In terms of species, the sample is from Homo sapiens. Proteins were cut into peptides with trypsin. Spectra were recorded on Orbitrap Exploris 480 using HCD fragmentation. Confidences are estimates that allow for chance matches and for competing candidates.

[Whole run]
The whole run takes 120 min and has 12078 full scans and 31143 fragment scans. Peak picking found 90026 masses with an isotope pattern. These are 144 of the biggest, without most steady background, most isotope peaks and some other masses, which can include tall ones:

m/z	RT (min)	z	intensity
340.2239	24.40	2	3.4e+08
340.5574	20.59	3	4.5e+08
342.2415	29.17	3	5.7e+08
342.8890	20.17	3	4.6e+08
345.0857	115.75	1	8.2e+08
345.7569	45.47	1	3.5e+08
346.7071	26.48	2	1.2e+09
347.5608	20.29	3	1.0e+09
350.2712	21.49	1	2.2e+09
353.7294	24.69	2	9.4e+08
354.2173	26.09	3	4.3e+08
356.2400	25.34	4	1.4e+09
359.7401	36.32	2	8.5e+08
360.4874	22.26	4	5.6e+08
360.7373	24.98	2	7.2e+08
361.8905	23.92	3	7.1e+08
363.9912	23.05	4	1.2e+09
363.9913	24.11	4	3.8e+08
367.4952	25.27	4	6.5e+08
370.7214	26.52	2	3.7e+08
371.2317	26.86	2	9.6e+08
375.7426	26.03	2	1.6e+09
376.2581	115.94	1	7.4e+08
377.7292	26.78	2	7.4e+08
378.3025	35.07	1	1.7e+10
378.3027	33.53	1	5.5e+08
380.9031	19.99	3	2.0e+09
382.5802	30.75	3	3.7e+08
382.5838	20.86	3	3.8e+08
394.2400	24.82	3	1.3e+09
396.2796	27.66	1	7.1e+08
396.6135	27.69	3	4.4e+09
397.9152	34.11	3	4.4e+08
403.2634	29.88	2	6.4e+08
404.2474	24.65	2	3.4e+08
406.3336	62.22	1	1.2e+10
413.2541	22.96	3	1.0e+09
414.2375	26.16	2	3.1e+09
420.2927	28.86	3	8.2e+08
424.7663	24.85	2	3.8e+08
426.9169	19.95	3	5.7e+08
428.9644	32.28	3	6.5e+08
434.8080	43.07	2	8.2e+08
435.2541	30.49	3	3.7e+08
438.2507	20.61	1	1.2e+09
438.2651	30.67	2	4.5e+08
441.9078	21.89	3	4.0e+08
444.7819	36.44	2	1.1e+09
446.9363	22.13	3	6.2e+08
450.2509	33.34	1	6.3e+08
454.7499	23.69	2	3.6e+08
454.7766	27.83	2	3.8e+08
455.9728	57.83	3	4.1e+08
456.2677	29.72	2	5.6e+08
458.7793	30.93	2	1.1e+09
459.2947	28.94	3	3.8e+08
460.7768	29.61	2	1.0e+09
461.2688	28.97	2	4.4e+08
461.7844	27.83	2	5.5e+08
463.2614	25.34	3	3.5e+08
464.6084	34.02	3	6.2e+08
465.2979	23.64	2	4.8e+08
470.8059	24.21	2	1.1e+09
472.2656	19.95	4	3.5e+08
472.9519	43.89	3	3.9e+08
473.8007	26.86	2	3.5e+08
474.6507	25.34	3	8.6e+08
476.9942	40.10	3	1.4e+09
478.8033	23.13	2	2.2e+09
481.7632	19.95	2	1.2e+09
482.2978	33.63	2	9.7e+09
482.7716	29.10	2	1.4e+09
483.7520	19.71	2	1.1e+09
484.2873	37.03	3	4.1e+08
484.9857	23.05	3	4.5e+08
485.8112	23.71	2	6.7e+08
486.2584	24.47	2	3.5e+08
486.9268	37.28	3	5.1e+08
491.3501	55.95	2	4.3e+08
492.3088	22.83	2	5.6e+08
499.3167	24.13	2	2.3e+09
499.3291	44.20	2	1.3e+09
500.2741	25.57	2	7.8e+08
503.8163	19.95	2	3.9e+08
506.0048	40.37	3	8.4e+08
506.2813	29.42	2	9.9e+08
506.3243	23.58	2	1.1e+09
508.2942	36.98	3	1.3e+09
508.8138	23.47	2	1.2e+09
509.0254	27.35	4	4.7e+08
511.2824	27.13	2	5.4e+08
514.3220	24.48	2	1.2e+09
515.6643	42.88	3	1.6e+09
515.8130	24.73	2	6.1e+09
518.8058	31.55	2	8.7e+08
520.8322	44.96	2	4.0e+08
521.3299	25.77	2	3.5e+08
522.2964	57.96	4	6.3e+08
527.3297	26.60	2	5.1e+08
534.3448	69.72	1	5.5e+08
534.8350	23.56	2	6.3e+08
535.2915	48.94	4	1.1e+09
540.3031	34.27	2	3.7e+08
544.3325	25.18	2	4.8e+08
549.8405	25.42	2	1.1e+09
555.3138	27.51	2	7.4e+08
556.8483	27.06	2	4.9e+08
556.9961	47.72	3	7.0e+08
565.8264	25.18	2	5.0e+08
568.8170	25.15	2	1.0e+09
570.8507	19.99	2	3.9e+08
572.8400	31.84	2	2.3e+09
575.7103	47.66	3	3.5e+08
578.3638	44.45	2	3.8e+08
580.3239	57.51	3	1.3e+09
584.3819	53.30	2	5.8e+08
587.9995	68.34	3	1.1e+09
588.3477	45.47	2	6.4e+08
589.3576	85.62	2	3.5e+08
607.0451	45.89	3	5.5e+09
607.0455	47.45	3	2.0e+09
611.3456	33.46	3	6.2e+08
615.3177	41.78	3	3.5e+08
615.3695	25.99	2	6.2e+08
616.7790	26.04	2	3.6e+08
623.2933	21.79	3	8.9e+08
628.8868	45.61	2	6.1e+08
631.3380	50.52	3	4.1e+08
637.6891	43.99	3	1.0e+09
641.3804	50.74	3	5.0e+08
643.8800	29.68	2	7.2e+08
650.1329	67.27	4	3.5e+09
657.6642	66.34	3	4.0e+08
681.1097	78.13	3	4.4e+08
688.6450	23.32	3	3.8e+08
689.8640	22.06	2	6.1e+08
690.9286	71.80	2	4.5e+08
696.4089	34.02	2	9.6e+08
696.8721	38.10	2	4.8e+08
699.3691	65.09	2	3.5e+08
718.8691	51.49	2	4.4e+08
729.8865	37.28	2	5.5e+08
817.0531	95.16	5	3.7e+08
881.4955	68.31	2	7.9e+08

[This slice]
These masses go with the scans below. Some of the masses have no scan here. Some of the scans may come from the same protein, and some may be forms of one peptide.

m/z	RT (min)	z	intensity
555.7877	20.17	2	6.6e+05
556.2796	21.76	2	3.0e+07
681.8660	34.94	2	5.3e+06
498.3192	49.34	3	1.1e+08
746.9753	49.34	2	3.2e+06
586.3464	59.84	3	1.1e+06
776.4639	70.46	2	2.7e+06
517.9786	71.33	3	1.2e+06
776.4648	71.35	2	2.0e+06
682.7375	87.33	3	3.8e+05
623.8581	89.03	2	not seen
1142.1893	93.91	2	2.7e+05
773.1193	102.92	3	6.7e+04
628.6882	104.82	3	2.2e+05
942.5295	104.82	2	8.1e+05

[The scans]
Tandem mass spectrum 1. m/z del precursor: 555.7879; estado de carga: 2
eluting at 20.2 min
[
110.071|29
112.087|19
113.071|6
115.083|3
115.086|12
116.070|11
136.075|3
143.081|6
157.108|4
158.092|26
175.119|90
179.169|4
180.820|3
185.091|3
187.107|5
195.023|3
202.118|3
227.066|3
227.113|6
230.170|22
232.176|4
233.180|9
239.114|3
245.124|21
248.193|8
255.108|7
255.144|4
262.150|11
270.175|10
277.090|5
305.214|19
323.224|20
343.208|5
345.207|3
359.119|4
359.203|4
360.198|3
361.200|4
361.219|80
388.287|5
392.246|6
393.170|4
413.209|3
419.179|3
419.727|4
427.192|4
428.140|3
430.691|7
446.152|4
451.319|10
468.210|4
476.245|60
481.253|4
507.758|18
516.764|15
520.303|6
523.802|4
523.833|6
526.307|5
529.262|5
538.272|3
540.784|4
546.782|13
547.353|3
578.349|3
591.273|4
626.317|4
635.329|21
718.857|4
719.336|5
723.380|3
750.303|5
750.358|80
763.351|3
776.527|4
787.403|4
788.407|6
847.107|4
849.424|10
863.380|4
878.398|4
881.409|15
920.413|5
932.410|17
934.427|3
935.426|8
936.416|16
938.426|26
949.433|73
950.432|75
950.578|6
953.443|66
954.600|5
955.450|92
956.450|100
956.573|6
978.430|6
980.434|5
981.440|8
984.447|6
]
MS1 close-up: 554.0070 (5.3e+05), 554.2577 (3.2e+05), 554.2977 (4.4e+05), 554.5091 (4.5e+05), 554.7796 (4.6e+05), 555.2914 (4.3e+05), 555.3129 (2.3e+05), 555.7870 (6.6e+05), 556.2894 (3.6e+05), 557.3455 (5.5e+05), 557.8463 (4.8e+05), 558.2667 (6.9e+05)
Peaks accounted for:
- y1, 175.119
- y2, 262.150
- y3, 361.219
- y4, 476.245
- y5, 591.273
- y6, 719.336
- b1, 392.246
- b2, 520.303
- b3, 635.329
- b4, 750.358
- b5, 849.424
- y1-18, 157.108
- y1-17, 158.092
- y2-17, 245.124
- y3-18, 343.208
- precursor-18^2, 546.782
- internal QDD, 359.119
- Imm-R-17, 112.087
- whole tag, 305.214
Call: [TMTpro]-SQDDVSR
Est. probability: 99%
Source protein: Collagen alpha-3(VI) chain (COL6A3, P12111)

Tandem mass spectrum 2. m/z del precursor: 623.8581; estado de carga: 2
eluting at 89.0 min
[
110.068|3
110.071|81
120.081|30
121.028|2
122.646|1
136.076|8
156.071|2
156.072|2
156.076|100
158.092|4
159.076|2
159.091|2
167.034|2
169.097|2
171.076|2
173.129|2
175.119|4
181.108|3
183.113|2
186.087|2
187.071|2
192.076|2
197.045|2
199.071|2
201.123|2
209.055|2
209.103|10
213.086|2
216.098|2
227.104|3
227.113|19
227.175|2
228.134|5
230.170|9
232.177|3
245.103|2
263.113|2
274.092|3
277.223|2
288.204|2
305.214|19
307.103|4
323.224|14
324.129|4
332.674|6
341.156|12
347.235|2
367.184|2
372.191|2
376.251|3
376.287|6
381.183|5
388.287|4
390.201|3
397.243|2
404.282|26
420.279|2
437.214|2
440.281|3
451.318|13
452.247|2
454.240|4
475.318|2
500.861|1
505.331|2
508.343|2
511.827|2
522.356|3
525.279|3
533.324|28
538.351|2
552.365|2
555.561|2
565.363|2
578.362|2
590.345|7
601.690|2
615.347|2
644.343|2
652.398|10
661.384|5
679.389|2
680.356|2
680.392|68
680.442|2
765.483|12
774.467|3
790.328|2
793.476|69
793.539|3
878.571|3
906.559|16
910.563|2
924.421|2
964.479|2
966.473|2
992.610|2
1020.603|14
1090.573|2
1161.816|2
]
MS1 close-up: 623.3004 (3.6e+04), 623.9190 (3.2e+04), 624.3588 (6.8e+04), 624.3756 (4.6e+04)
Peaks accounted for:
- y1, 156.076
- y2, 227.113
- y3, 341.156
- y4, 454.240
- b1, 404.282
- b2, 533.324
- b3, 680.392
- b4, 793.476
- b5, 906.559
- b6, 1020.603
- y2-18, 209.103
- y3-17, 324.129
- y4-17, 437.214
- a1, 376.287
- a2, 505.331
- a3, 652.398
- a4, 765.483
- a5, 878.571
- a6, 992.610
- precursor-17^2, 615.347
- internal NA-28, 158.092
- internal NA, 186.087
- internal LL, 227.175
- internal LN, 228.134
- internal EFL-18, 372.191
- internal EFL, 390.201
- Imm-H, 110.071
- Imm-F, 120.081
- whole tag, 305.214
Call: [TMTpro]-VEFLLNAH
Est. probability: 99%
Source protein: Collagen alpha-3(VI) chain (COL6A3, P12111)

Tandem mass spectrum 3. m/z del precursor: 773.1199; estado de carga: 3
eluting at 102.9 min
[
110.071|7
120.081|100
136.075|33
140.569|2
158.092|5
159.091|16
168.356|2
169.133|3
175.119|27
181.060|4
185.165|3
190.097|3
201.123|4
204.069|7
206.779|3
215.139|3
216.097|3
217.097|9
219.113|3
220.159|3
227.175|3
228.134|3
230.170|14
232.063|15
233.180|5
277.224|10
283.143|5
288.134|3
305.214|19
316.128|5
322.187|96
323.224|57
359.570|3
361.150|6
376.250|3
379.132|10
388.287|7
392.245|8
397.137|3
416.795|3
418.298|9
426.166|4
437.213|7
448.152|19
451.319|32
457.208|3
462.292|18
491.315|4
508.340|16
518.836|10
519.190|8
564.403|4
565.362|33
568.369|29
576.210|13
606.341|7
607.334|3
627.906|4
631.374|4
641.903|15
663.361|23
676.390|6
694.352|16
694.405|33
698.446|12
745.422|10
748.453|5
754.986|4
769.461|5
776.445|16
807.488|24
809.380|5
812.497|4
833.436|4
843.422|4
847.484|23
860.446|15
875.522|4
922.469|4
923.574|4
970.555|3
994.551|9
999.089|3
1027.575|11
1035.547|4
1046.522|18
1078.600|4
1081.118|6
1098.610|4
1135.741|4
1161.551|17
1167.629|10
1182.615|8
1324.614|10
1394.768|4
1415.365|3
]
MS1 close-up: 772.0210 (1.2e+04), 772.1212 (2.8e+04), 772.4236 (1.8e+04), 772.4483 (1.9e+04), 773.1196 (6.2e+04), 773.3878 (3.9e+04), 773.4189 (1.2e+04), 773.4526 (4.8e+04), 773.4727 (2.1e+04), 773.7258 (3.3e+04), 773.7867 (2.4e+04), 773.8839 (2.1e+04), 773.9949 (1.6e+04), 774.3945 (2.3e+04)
Peaks accounted for:
- y1, 175.119
- y2, 322.187
- y3, 437.213
- y3^2, 219.113
- y6, 694.352
- y7, 809.380
- y8, 922.469
- y9, 1035.547
- y10, 1182.615
- y12, 1394.768
- b3, 923.574
- b3^2, 462.292
- b4^2, 518.836
- b5, 1135.741
- b5^2, 568.369
- b6^2, 641.903
- b7^2, 698.446
- b8^2, 754.986
- b9^2, 812.497
- y1-17, 158.092
- b11-18^2, 875.522
- Imm-F, 120.081
- whole tag, 305.214
Call: [TMTpro]-K[TMTpro]ADIVFLLDGSIN[Deamidated]FR
Est. probability: 99%
Source protein: Collagen alpha-3(VI) chain (COL6A3, P12111)

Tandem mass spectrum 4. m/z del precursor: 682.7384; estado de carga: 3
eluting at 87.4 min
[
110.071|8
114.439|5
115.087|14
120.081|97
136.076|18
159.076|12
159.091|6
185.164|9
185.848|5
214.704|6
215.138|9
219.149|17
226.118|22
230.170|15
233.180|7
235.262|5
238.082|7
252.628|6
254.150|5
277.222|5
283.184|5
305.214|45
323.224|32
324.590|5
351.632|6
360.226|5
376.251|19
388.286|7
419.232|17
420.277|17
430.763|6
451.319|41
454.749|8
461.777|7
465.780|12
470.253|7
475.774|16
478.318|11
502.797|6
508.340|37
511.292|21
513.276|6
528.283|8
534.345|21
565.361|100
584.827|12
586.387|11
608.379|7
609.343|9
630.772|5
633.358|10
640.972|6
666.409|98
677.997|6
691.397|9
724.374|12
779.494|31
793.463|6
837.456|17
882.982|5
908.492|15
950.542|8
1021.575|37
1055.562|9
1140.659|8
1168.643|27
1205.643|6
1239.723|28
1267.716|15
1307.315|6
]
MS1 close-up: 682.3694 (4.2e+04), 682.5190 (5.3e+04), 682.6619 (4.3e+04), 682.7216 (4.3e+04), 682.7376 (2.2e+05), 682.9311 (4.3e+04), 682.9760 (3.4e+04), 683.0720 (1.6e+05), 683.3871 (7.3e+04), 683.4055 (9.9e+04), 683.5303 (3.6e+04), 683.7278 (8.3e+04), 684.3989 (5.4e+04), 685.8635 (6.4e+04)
Peaks accounted for:
- y1, 451.319
- y2, 508.340
- y3, 565.361
- y3^2, 283.184
- y4, 666.409
- y5, 779.494
- b4, 513.276
- b7, 837.456
- b7^2, 419.232
- b8, 950.542
- b8^2, 475.774
- b9, 1021.575
- b9^2, 511.292
- b10, 1168.643
- b10^2, 584.827
- b11, 1267.716
- a11, 1239.723
- internal TG, 159.076
- internal IT, 215.138
- internal PQ, 226.118
- internal FVI, 360.226
- Imm-F, 120.081
- whole tag, 305.214
Call: LDQRVPQIAFVITGGK[TMTpro]
Est. probability: 99%
Source protein: Collagen alpha-3(VI) chain (COL6A3, P12111)

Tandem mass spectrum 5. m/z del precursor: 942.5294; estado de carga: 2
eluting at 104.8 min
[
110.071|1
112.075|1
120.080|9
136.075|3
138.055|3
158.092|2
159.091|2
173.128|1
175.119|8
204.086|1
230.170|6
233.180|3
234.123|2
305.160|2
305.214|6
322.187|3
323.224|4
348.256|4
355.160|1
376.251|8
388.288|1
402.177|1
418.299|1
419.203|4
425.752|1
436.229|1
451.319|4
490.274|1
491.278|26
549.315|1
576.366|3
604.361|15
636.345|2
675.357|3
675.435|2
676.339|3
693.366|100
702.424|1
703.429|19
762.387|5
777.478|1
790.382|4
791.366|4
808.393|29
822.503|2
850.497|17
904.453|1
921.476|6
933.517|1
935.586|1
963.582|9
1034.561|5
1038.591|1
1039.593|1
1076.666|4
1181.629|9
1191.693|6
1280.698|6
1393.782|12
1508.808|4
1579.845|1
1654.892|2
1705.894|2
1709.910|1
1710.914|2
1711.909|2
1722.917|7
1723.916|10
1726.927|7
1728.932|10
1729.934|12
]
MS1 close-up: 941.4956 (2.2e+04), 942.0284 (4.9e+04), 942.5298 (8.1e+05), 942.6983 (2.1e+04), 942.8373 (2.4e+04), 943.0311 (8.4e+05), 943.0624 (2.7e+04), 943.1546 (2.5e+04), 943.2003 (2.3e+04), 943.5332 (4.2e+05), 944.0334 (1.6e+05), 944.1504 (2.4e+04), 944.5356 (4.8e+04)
Peaks accounted for:
- y1, 175.119
- y2, 322.187
- y3, 436.229
- y4, 549.315
- y5, 636.345
- y6, 693.366
- y7, 808.393
- y8, 921.476
- y9, 1034.561
- y10, 1181.629
- y11, 1280.698
- y12, 1393.782
- y13, 1508.808
- b1, 376.251
- b2, 491.278
- b3, 604.361
- b4, 703.429
- b5, 850.497
- b6, 963.582
- b7, 1076.666
- b8, 1191.693
- y1-17, 158.092
- y2-17, 305.160
- y3-17, 419.203
- y6-18, 675.357
- y6-17, 676.339
- y7-18, 790.382
- y7-17, 791.366
- y8-17, 904.453
- a1, 348.256
- a3, 576.366
- a4, 675.435
- a5, 822.503
- a6, 935.586
- precursor-18^2, 933.517
- Imm-F, 120.080
- whole tag, 305.214
Call: [TMTpro]-ADIVFLLDGSINFR
Est. probability: 99%
Source protein: Collagen alpha-3(VI) chain (COL6A3, P12111)

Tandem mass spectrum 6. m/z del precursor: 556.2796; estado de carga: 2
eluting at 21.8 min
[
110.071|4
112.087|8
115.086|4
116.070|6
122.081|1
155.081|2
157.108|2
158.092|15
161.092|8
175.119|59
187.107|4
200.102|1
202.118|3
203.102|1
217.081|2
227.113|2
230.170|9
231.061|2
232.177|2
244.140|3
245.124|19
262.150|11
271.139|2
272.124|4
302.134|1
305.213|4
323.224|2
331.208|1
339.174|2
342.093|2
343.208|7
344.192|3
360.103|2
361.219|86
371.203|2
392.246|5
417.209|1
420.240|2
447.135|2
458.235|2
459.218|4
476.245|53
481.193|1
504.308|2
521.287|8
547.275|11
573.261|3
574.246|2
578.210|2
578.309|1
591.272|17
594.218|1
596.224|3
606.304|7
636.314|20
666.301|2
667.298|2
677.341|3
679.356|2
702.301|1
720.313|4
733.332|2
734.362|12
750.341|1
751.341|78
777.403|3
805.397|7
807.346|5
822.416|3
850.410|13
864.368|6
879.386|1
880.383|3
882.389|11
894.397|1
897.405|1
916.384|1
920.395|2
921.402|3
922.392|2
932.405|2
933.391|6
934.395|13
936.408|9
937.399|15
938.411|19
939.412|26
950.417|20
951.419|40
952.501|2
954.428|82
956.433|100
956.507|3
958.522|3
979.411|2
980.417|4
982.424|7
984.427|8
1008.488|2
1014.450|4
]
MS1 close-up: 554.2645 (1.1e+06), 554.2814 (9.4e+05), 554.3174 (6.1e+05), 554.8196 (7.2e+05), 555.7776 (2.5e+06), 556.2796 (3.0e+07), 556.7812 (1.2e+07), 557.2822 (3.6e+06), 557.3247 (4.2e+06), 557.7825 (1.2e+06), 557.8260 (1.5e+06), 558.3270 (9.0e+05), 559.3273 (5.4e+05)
Relative to scan 1, this peptide measures about 0.98 Da heavier. Shared peaks include that scan's b1, y1, y2, y3, y4 and y5. Shifted by that mass: scan 1's b2 to 521.287, b3 to 636.314, b4 to 751.341, b5 to 850.410, y6 to 720.313.
Peaks accounted for:
- y1, 175.119
- y2, 262.150
- y3, 361.219
- y4, 476.245
- y5, 591.272
- y6, 720.313
- b1, 392.246
- b2, 521.287
- b3, 636.314
- b4, 751.341
- b5, 850.410
- y1-18, 157.108
- y1-17, 158.092
- y2-18, 244.140
- y2-17, 245.124
- y3-18, 343.208
- y3-17, 344.192
- y4-18, 458.235
- y4-17, 459.218
- y5-18, 573.261
- y5-17, 574.246
- y6-18, 702.301
- b4-18, 733.332
- a5, 822.416
- precursor-18^2, 547.275
- internal VS, 187.107
- internal DD, 231.061
- internal DVS, 302.134
- internal Q[Deamidated]DD, 360.103
- Imm-R-17, 112.087
- whole tag, 305.213
Call: [TMTpro]-SQ[Deamidated]DDVSR
Est. probability: 99%
Source protein: Collagen alpha-3(VI) chain (COL6A3, P12111)

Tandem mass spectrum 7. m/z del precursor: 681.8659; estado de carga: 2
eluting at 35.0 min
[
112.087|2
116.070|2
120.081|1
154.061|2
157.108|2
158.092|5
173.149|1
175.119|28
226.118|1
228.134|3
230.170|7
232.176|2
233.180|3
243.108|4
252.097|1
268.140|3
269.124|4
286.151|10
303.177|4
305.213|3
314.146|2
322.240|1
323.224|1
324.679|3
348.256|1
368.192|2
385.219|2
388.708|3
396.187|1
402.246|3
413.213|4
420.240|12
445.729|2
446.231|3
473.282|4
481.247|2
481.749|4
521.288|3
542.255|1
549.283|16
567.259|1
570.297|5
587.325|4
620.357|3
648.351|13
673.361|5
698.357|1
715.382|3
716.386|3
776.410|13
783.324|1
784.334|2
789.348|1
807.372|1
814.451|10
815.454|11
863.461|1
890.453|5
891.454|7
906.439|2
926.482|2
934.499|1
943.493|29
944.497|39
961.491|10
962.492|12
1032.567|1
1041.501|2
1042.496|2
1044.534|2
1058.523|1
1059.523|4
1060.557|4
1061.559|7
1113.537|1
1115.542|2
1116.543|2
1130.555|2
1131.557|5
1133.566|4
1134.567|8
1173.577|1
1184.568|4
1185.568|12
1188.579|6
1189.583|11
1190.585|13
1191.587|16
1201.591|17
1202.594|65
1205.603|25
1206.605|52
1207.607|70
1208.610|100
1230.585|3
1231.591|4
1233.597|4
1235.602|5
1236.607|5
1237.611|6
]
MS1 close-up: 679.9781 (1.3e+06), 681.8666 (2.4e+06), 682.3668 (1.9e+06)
Peaks accounted for:
- y1, 175.119
- y2, 303.177
- y3, 402.246
- y4, 473.282
- y5, 587.325
- y6, 715.382
- y7, 814.451
- y8, 943.493
- b1, 420.240
- b2, 549.283
- b3, 648.351
- b4, 776.410
- b5, 890.453
- b6, 961.491
- b7, 1060.557
- y1-18, 157.108
- y1-17, 158.092
- y2-17, 286.151
- y3-17, 385.219
- y5-17, 570.297
- y6-17, 698.357
- a2, 521.288
- a3, 620.357
- a7, 1032.567
- precursor-17^2, 673.361
- internal QNA, 314.146
- internal VQNA, 413.213
- Imm-R-17, 112.087
- whole tag, 305.213
- y7+i, 815.454
Call: [TMTpro]-DEVQNAVQR
Est. probability: 99%
Source protein: Collagen alpha-3(VI) chain (COL6A3, P12111)

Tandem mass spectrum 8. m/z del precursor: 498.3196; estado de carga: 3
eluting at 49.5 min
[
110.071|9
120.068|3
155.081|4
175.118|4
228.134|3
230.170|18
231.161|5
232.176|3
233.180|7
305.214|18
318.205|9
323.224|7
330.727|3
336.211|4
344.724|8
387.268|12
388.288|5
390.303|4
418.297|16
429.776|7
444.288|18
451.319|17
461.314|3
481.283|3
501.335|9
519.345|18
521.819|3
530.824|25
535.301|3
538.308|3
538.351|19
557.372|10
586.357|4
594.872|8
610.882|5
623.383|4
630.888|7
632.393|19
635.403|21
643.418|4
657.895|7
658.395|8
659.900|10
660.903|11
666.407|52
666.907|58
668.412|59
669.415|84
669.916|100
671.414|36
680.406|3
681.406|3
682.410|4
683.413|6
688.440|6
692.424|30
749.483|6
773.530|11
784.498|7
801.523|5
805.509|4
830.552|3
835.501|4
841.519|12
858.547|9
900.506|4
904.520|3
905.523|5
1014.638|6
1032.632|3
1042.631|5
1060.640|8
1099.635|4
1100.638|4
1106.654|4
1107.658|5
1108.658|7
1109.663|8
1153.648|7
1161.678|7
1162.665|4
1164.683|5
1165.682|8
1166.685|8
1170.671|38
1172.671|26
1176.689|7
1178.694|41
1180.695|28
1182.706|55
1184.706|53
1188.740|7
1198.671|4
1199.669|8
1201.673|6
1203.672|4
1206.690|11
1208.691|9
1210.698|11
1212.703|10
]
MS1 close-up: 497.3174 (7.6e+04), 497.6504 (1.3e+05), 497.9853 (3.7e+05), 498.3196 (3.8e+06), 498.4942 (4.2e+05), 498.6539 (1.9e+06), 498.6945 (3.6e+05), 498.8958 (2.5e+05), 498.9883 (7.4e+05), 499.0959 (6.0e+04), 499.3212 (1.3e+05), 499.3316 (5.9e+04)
Peaks accounted for:
- y1, 451.319
- y2, 538.351
- y3, 635.403
- y3^2, 318.205
- y4, 692.424
- y5, 805.509
- y7, 1032.632
- b1, 461.314
- b1^2, 231.161
- b3, 688.440
- b3^2, 344.724
- b4, 801.523
- b5, 858.547
- b5^2, 429.776
- b7, 1042.631
- b7^2, 521.819
- b2-17, 557.372
- b3-17, 671.414
- b3-17^2, 336.211
- b4-17, 784.498
- b5-17, 841.519
- a4, 773.530
- a5, 830.552
- a7, 1014.638
- whole tag, 305.214
Call: [TMTpro]-RLNIGPSK[TMTpro]
Est. probability: 99%
Source protein: Collagen alpha-3(VI) chain (COL6A3, P12111)

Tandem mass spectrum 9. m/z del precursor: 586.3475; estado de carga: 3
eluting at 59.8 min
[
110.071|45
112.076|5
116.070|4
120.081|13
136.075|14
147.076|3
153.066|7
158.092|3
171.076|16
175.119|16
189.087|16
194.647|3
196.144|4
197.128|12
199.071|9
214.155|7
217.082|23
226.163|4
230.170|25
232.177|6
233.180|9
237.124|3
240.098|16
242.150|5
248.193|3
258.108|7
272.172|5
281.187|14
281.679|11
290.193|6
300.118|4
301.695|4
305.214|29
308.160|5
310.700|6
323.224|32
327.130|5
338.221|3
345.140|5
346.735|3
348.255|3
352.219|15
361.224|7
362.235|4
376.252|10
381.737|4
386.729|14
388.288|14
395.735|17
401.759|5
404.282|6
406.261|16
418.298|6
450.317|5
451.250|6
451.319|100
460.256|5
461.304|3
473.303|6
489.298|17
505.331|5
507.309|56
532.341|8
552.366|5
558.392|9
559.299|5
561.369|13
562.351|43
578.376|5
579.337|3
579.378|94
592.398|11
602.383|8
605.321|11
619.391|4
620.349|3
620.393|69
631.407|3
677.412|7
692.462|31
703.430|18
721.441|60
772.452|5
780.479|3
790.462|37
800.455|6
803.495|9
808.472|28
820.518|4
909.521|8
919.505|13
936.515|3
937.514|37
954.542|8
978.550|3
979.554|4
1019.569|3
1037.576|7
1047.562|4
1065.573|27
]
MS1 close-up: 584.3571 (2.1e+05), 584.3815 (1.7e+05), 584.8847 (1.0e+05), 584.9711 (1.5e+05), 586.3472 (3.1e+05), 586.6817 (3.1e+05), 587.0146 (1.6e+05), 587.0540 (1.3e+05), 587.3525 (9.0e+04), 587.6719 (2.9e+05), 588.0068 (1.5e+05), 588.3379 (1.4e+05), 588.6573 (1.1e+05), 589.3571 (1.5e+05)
Peaks accounted for:
- y1, 451.319
- y1^2, 226.163
- y2, 579.378
- y2^2, 290.193
- y3, 692.462
- y3^2, 346.735
- y4, 820.518
- b1, 406.261
- b2, 507.309
- b3, 620.393
- b4, 721.441
- b5, 808.472
- b6, 937.514
- b7, 1065.573
- y2-18, 561.369
- y2-17, 562.351
- y2-17^2, 281.679
- y3-17^2, 338.221
- y4-17, 803.495
- y6-17, 1019.569
- b2-18, 489.298
- b3-18, 602.383
- b4-18, 703.430
- b5-18, 790.462
- b6-18, 919.505
- b7-18, 1047.562
- a3, 592.398
- a5, 780.479
- a6, 909.521
- a7, 1037.576
- internal TS-18, 171.076
- internal TS, 189.087
- internal SE-18, 199.071
- internal QI-28, 214.155
- internal SE, 217.082
- internal EQ-18, 240.098
- internal QI, 242.150
- internal EQ, 258.108
- internal SEQ-18, 327.130
- internal SEQ, 345.140
- whole tag, 305.214
Call: [TMTpro]-TTLTSEQIQK[TMTpro]
Est. probability: 99%
Source protein: Collagen alpha-3(VI) chain (COL6A3, P12111)

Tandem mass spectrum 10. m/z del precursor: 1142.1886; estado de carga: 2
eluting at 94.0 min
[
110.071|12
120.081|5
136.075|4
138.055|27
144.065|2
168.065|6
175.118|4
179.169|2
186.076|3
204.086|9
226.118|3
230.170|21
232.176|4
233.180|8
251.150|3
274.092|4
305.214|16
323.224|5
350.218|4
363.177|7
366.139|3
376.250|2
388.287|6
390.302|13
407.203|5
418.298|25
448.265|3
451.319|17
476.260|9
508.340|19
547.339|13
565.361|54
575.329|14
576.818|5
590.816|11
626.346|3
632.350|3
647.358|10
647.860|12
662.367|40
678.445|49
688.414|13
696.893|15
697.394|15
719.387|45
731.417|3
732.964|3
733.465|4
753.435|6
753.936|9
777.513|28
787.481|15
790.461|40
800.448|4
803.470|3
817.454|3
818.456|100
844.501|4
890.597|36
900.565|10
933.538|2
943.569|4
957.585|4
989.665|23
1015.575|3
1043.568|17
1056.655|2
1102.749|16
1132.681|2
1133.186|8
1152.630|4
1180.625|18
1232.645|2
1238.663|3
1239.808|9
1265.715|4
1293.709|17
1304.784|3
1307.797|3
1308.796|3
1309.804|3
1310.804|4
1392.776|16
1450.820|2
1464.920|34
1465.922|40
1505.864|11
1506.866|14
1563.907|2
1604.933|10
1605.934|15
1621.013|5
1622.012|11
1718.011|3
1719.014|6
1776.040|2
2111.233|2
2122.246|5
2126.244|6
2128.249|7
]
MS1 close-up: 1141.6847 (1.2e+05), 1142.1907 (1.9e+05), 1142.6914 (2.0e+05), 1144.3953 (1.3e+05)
Peaks accounted for:
- y1, 451.319
- y2, 508.340
- y3, 565.361
- y4, 678.445
- y5, 777.513
- y6, 890.597
- y7, 989.665
- y8, 1102.749
- y9, 1239.808
- y11, 1464.920
- y11^2, 732.964
- y13, 1621.013
- b1, 418.298
- b2, 547.339
- b3, 662.367
- b4, 719.387
- b5, 818.456
- b7, 1043.568
- b8, 1180.625
- b8^2, 590.816
- b9, 1293.709
- b9^2, 647.358
- b10, 1392.776
- b10^2, 696.893
- b11, 1505.864
- b11^2, 753.435
- b12, 1604.933
- b13, 1718.011
- y14-17, 1719.014
- b5-18, 800.448
- a1, 390.302
- a5, 790.461
- a7, 1015.575
- a8, 1152.630
- a9, 1265.715
- precursor-18^2, 1132.681
- internal PQ, 226.118
- internal HL, 251.150
- internal HLV, 350.218
- internal PQH, 363.177
- internal PQHL, 476.260
- internal PQHLV, 575.329
- internal PQHLVL, 688.414
- Imm-H, 110.071
- whole tag, 305.214
- b9^2+i, 647.860
- b10^2+i, 697.394
- y11^2+i, 733.465
- b11^2+i, 753.936
- precursor-18^2+i, 1133.186
- y11+i, 1465.922
- b11+i, 1506.866
- b12+i, 1605.934
- y13+i, 1622.012
Call: [TMTpro]-IEDGVPQHLVLVLGGK[TMTpro] picked at isotope +1
Est. probability: 99%
Source protein: Collagen alpha-3(VI) chain (COL6A3, P12111)

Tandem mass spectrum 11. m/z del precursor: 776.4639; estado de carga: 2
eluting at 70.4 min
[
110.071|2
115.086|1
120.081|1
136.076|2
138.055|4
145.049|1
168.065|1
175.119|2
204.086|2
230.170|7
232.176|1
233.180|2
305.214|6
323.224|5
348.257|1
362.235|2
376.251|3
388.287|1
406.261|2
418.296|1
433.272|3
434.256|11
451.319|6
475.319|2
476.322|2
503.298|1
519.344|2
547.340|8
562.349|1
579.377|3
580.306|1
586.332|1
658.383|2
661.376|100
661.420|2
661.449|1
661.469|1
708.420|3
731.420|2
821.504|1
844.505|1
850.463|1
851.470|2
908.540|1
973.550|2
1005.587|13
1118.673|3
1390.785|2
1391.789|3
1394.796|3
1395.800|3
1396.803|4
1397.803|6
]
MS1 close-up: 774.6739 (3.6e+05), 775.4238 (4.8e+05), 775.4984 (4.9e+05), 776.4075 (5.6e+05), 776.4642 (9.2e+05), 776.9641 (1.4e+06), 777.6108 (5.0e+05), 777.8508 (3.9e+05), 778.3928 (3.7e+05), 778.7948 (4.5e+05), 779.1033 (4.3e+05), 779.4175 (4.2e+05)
Peaks accounted for:
- y1, 451.319
- y2, 579.377
- y3, 708.420
- y4, 821.504
- y5, 908.540
- y6, 1005.587
- y6^2, 503.298
- y7, 1118.673
- b1, 434.256
- b2, 547.340
- b4, 731.420
- b5, 844.505
- b6, 973.550
- y2-17, 562.349
- a1, 406.261
- a2, 519.344
- whole tag, 305.214
Call: [TMTpro]-ELPSLEQK[TMTpro]
Est. probability: 99%
Source protein: Collagen alpha-3(VI) chain (COL6A3, P12111)

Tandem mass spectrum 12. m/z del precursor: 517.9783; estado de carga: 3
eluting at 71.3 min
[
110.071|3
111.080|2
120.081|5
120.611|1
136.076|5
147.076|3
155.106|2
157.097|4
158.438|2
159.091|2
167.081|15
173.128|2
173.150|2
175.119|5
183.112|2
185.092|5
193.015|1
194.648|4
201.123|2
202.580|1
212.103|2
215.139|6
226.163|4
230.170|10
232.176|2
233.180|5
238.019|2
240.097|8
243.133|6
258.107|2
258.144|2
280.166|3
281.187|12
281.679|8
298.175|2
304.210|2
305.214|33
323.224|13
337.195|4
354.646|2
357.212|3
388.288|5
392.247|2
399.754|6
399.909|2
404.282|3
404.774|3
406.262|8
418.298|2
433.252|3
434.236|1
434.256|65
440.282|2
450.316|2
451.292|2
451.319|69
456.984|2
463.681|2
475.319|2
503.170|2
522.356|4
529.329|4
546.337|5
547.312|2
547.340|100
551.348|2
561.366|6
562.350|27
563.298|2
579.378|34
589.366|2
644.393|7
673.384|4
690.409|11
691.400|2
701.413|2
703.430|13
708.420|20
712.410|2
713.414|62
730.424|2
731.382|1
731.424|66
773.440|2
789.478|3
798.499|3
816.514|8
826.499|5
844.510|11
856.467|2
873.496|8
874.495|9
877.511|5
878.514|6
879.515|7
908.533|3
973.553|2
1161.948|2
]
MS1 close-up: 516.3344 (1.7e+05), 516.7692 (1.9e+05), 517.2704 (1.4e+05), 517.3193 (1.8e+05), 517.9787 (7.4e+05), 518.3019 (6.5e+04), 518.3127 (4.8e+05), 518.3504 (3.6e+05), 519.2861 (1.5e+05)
The same neutral mass as scan 11, in a different charge state. Recurring here: scan 11's b2, b4, b5, b6, y1, y2, y3 and y5.
Peaks accounted for:
- y1, 451.319
- y1^2, 226.163
- y2, 579.378
- y3, 708.420
- y5, 908.533
- b1, 434.256
- b2, 547.340
- b3, 644.393
- b4, 731.424
- b5, 844.510
- b6, 973.553
- y2-18, 561.366
- y2-17, 562.350
- y2-17^2, 281.679
- y3-18, 690.409
- y3-17, 691.400
- b2-18, 529.329
- b4-18, 713.414
- b5-18, 826.499
- a1, 406.262
- a4, 703.430
- a5, 816.514
- internal PS-28, 157.097
- internal PS-18, 167.081
- internal SL-28, 173.128
- internal SL-18, 183.112
- internal PS, 185.092
- internal SL, 201.123
- internal LE-28, 215.139
- internal EQ-18, 240.097
- internal LE, 243.133
- internal EQ, 258.107
- internal LPS-18, 280.166
- internal LPS, 298.175
- whole tag, 305.214
Call: [TMTpro]-ELPSLEQK[TMTpro]
Est. probability: 99%
Source protein: Collagen alpha-3(VI) chain (COL6A3, P12111)

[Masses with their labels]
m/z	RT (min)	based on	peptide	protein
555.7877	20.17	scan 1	[TMTpro]-SQDDVSR	COL6A3
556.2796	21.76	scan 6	[TMTpro]-SQ[Deamidated]DDVSR	COL6A3
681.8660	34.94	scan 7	[TMTpro]-DEVQNAVQR	COL6A3
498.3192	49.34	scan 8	[TMTpro]-RLNIGPSK[TMTpro]	COL6A3
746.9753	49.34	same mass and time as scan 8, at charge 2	[TMTpro]-RLNIGPSK[TMTpro]	COL6A3
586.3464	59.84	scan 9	[TMTpro]-TTLTSEQIQK[TMTpro]	COL6A3
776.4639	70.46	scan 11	[TMTpro]-ELPSLEQK[TMTpro]	COL6A3
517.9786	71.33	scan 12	[TMTpro]-ELPSLEQK[TMTpro]	COL6A3
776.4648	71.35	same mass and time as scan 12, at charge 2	[TMTpro]-ELPSLEQK[TMTpro]	COL6A3
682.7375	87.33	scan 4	LDQRVPQIAFVITGGK[TMTpro]	COL6A3
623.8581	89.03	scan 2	[TMTpro]-VEFLLNAH	COL6A3
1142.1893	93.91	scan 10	[TMTpro]-IEDGVPQHLVLVLGGK[TMTpro] picked at isotope +1	COL6A3
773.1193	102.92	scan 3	[TMTpro]-K[TMTpro]ADIVFLLDGSIN[Deamidated]FR	COL6A3
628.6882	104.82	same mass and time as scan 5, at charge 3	[TMTpro]-ADIVFLLDGSINFR	COL6A3
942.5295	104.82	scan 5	[TMTpro]-ADIVFLLDGSINFR	COL6A3

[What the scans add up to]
- Scans 1, 2, 3, 4, 5, 6, 7, 8, 9, 10, 11 and 12: 10 peptides of Collagen alpha-3(VI) chain (COL6A3, P12111). These scans cover residues 1282-1289, 1293-1301, 1396-1403, 1409-1418, 1465-1472, 1536-1558, 1637-1651 and 1739-1754 of its 3177 residues.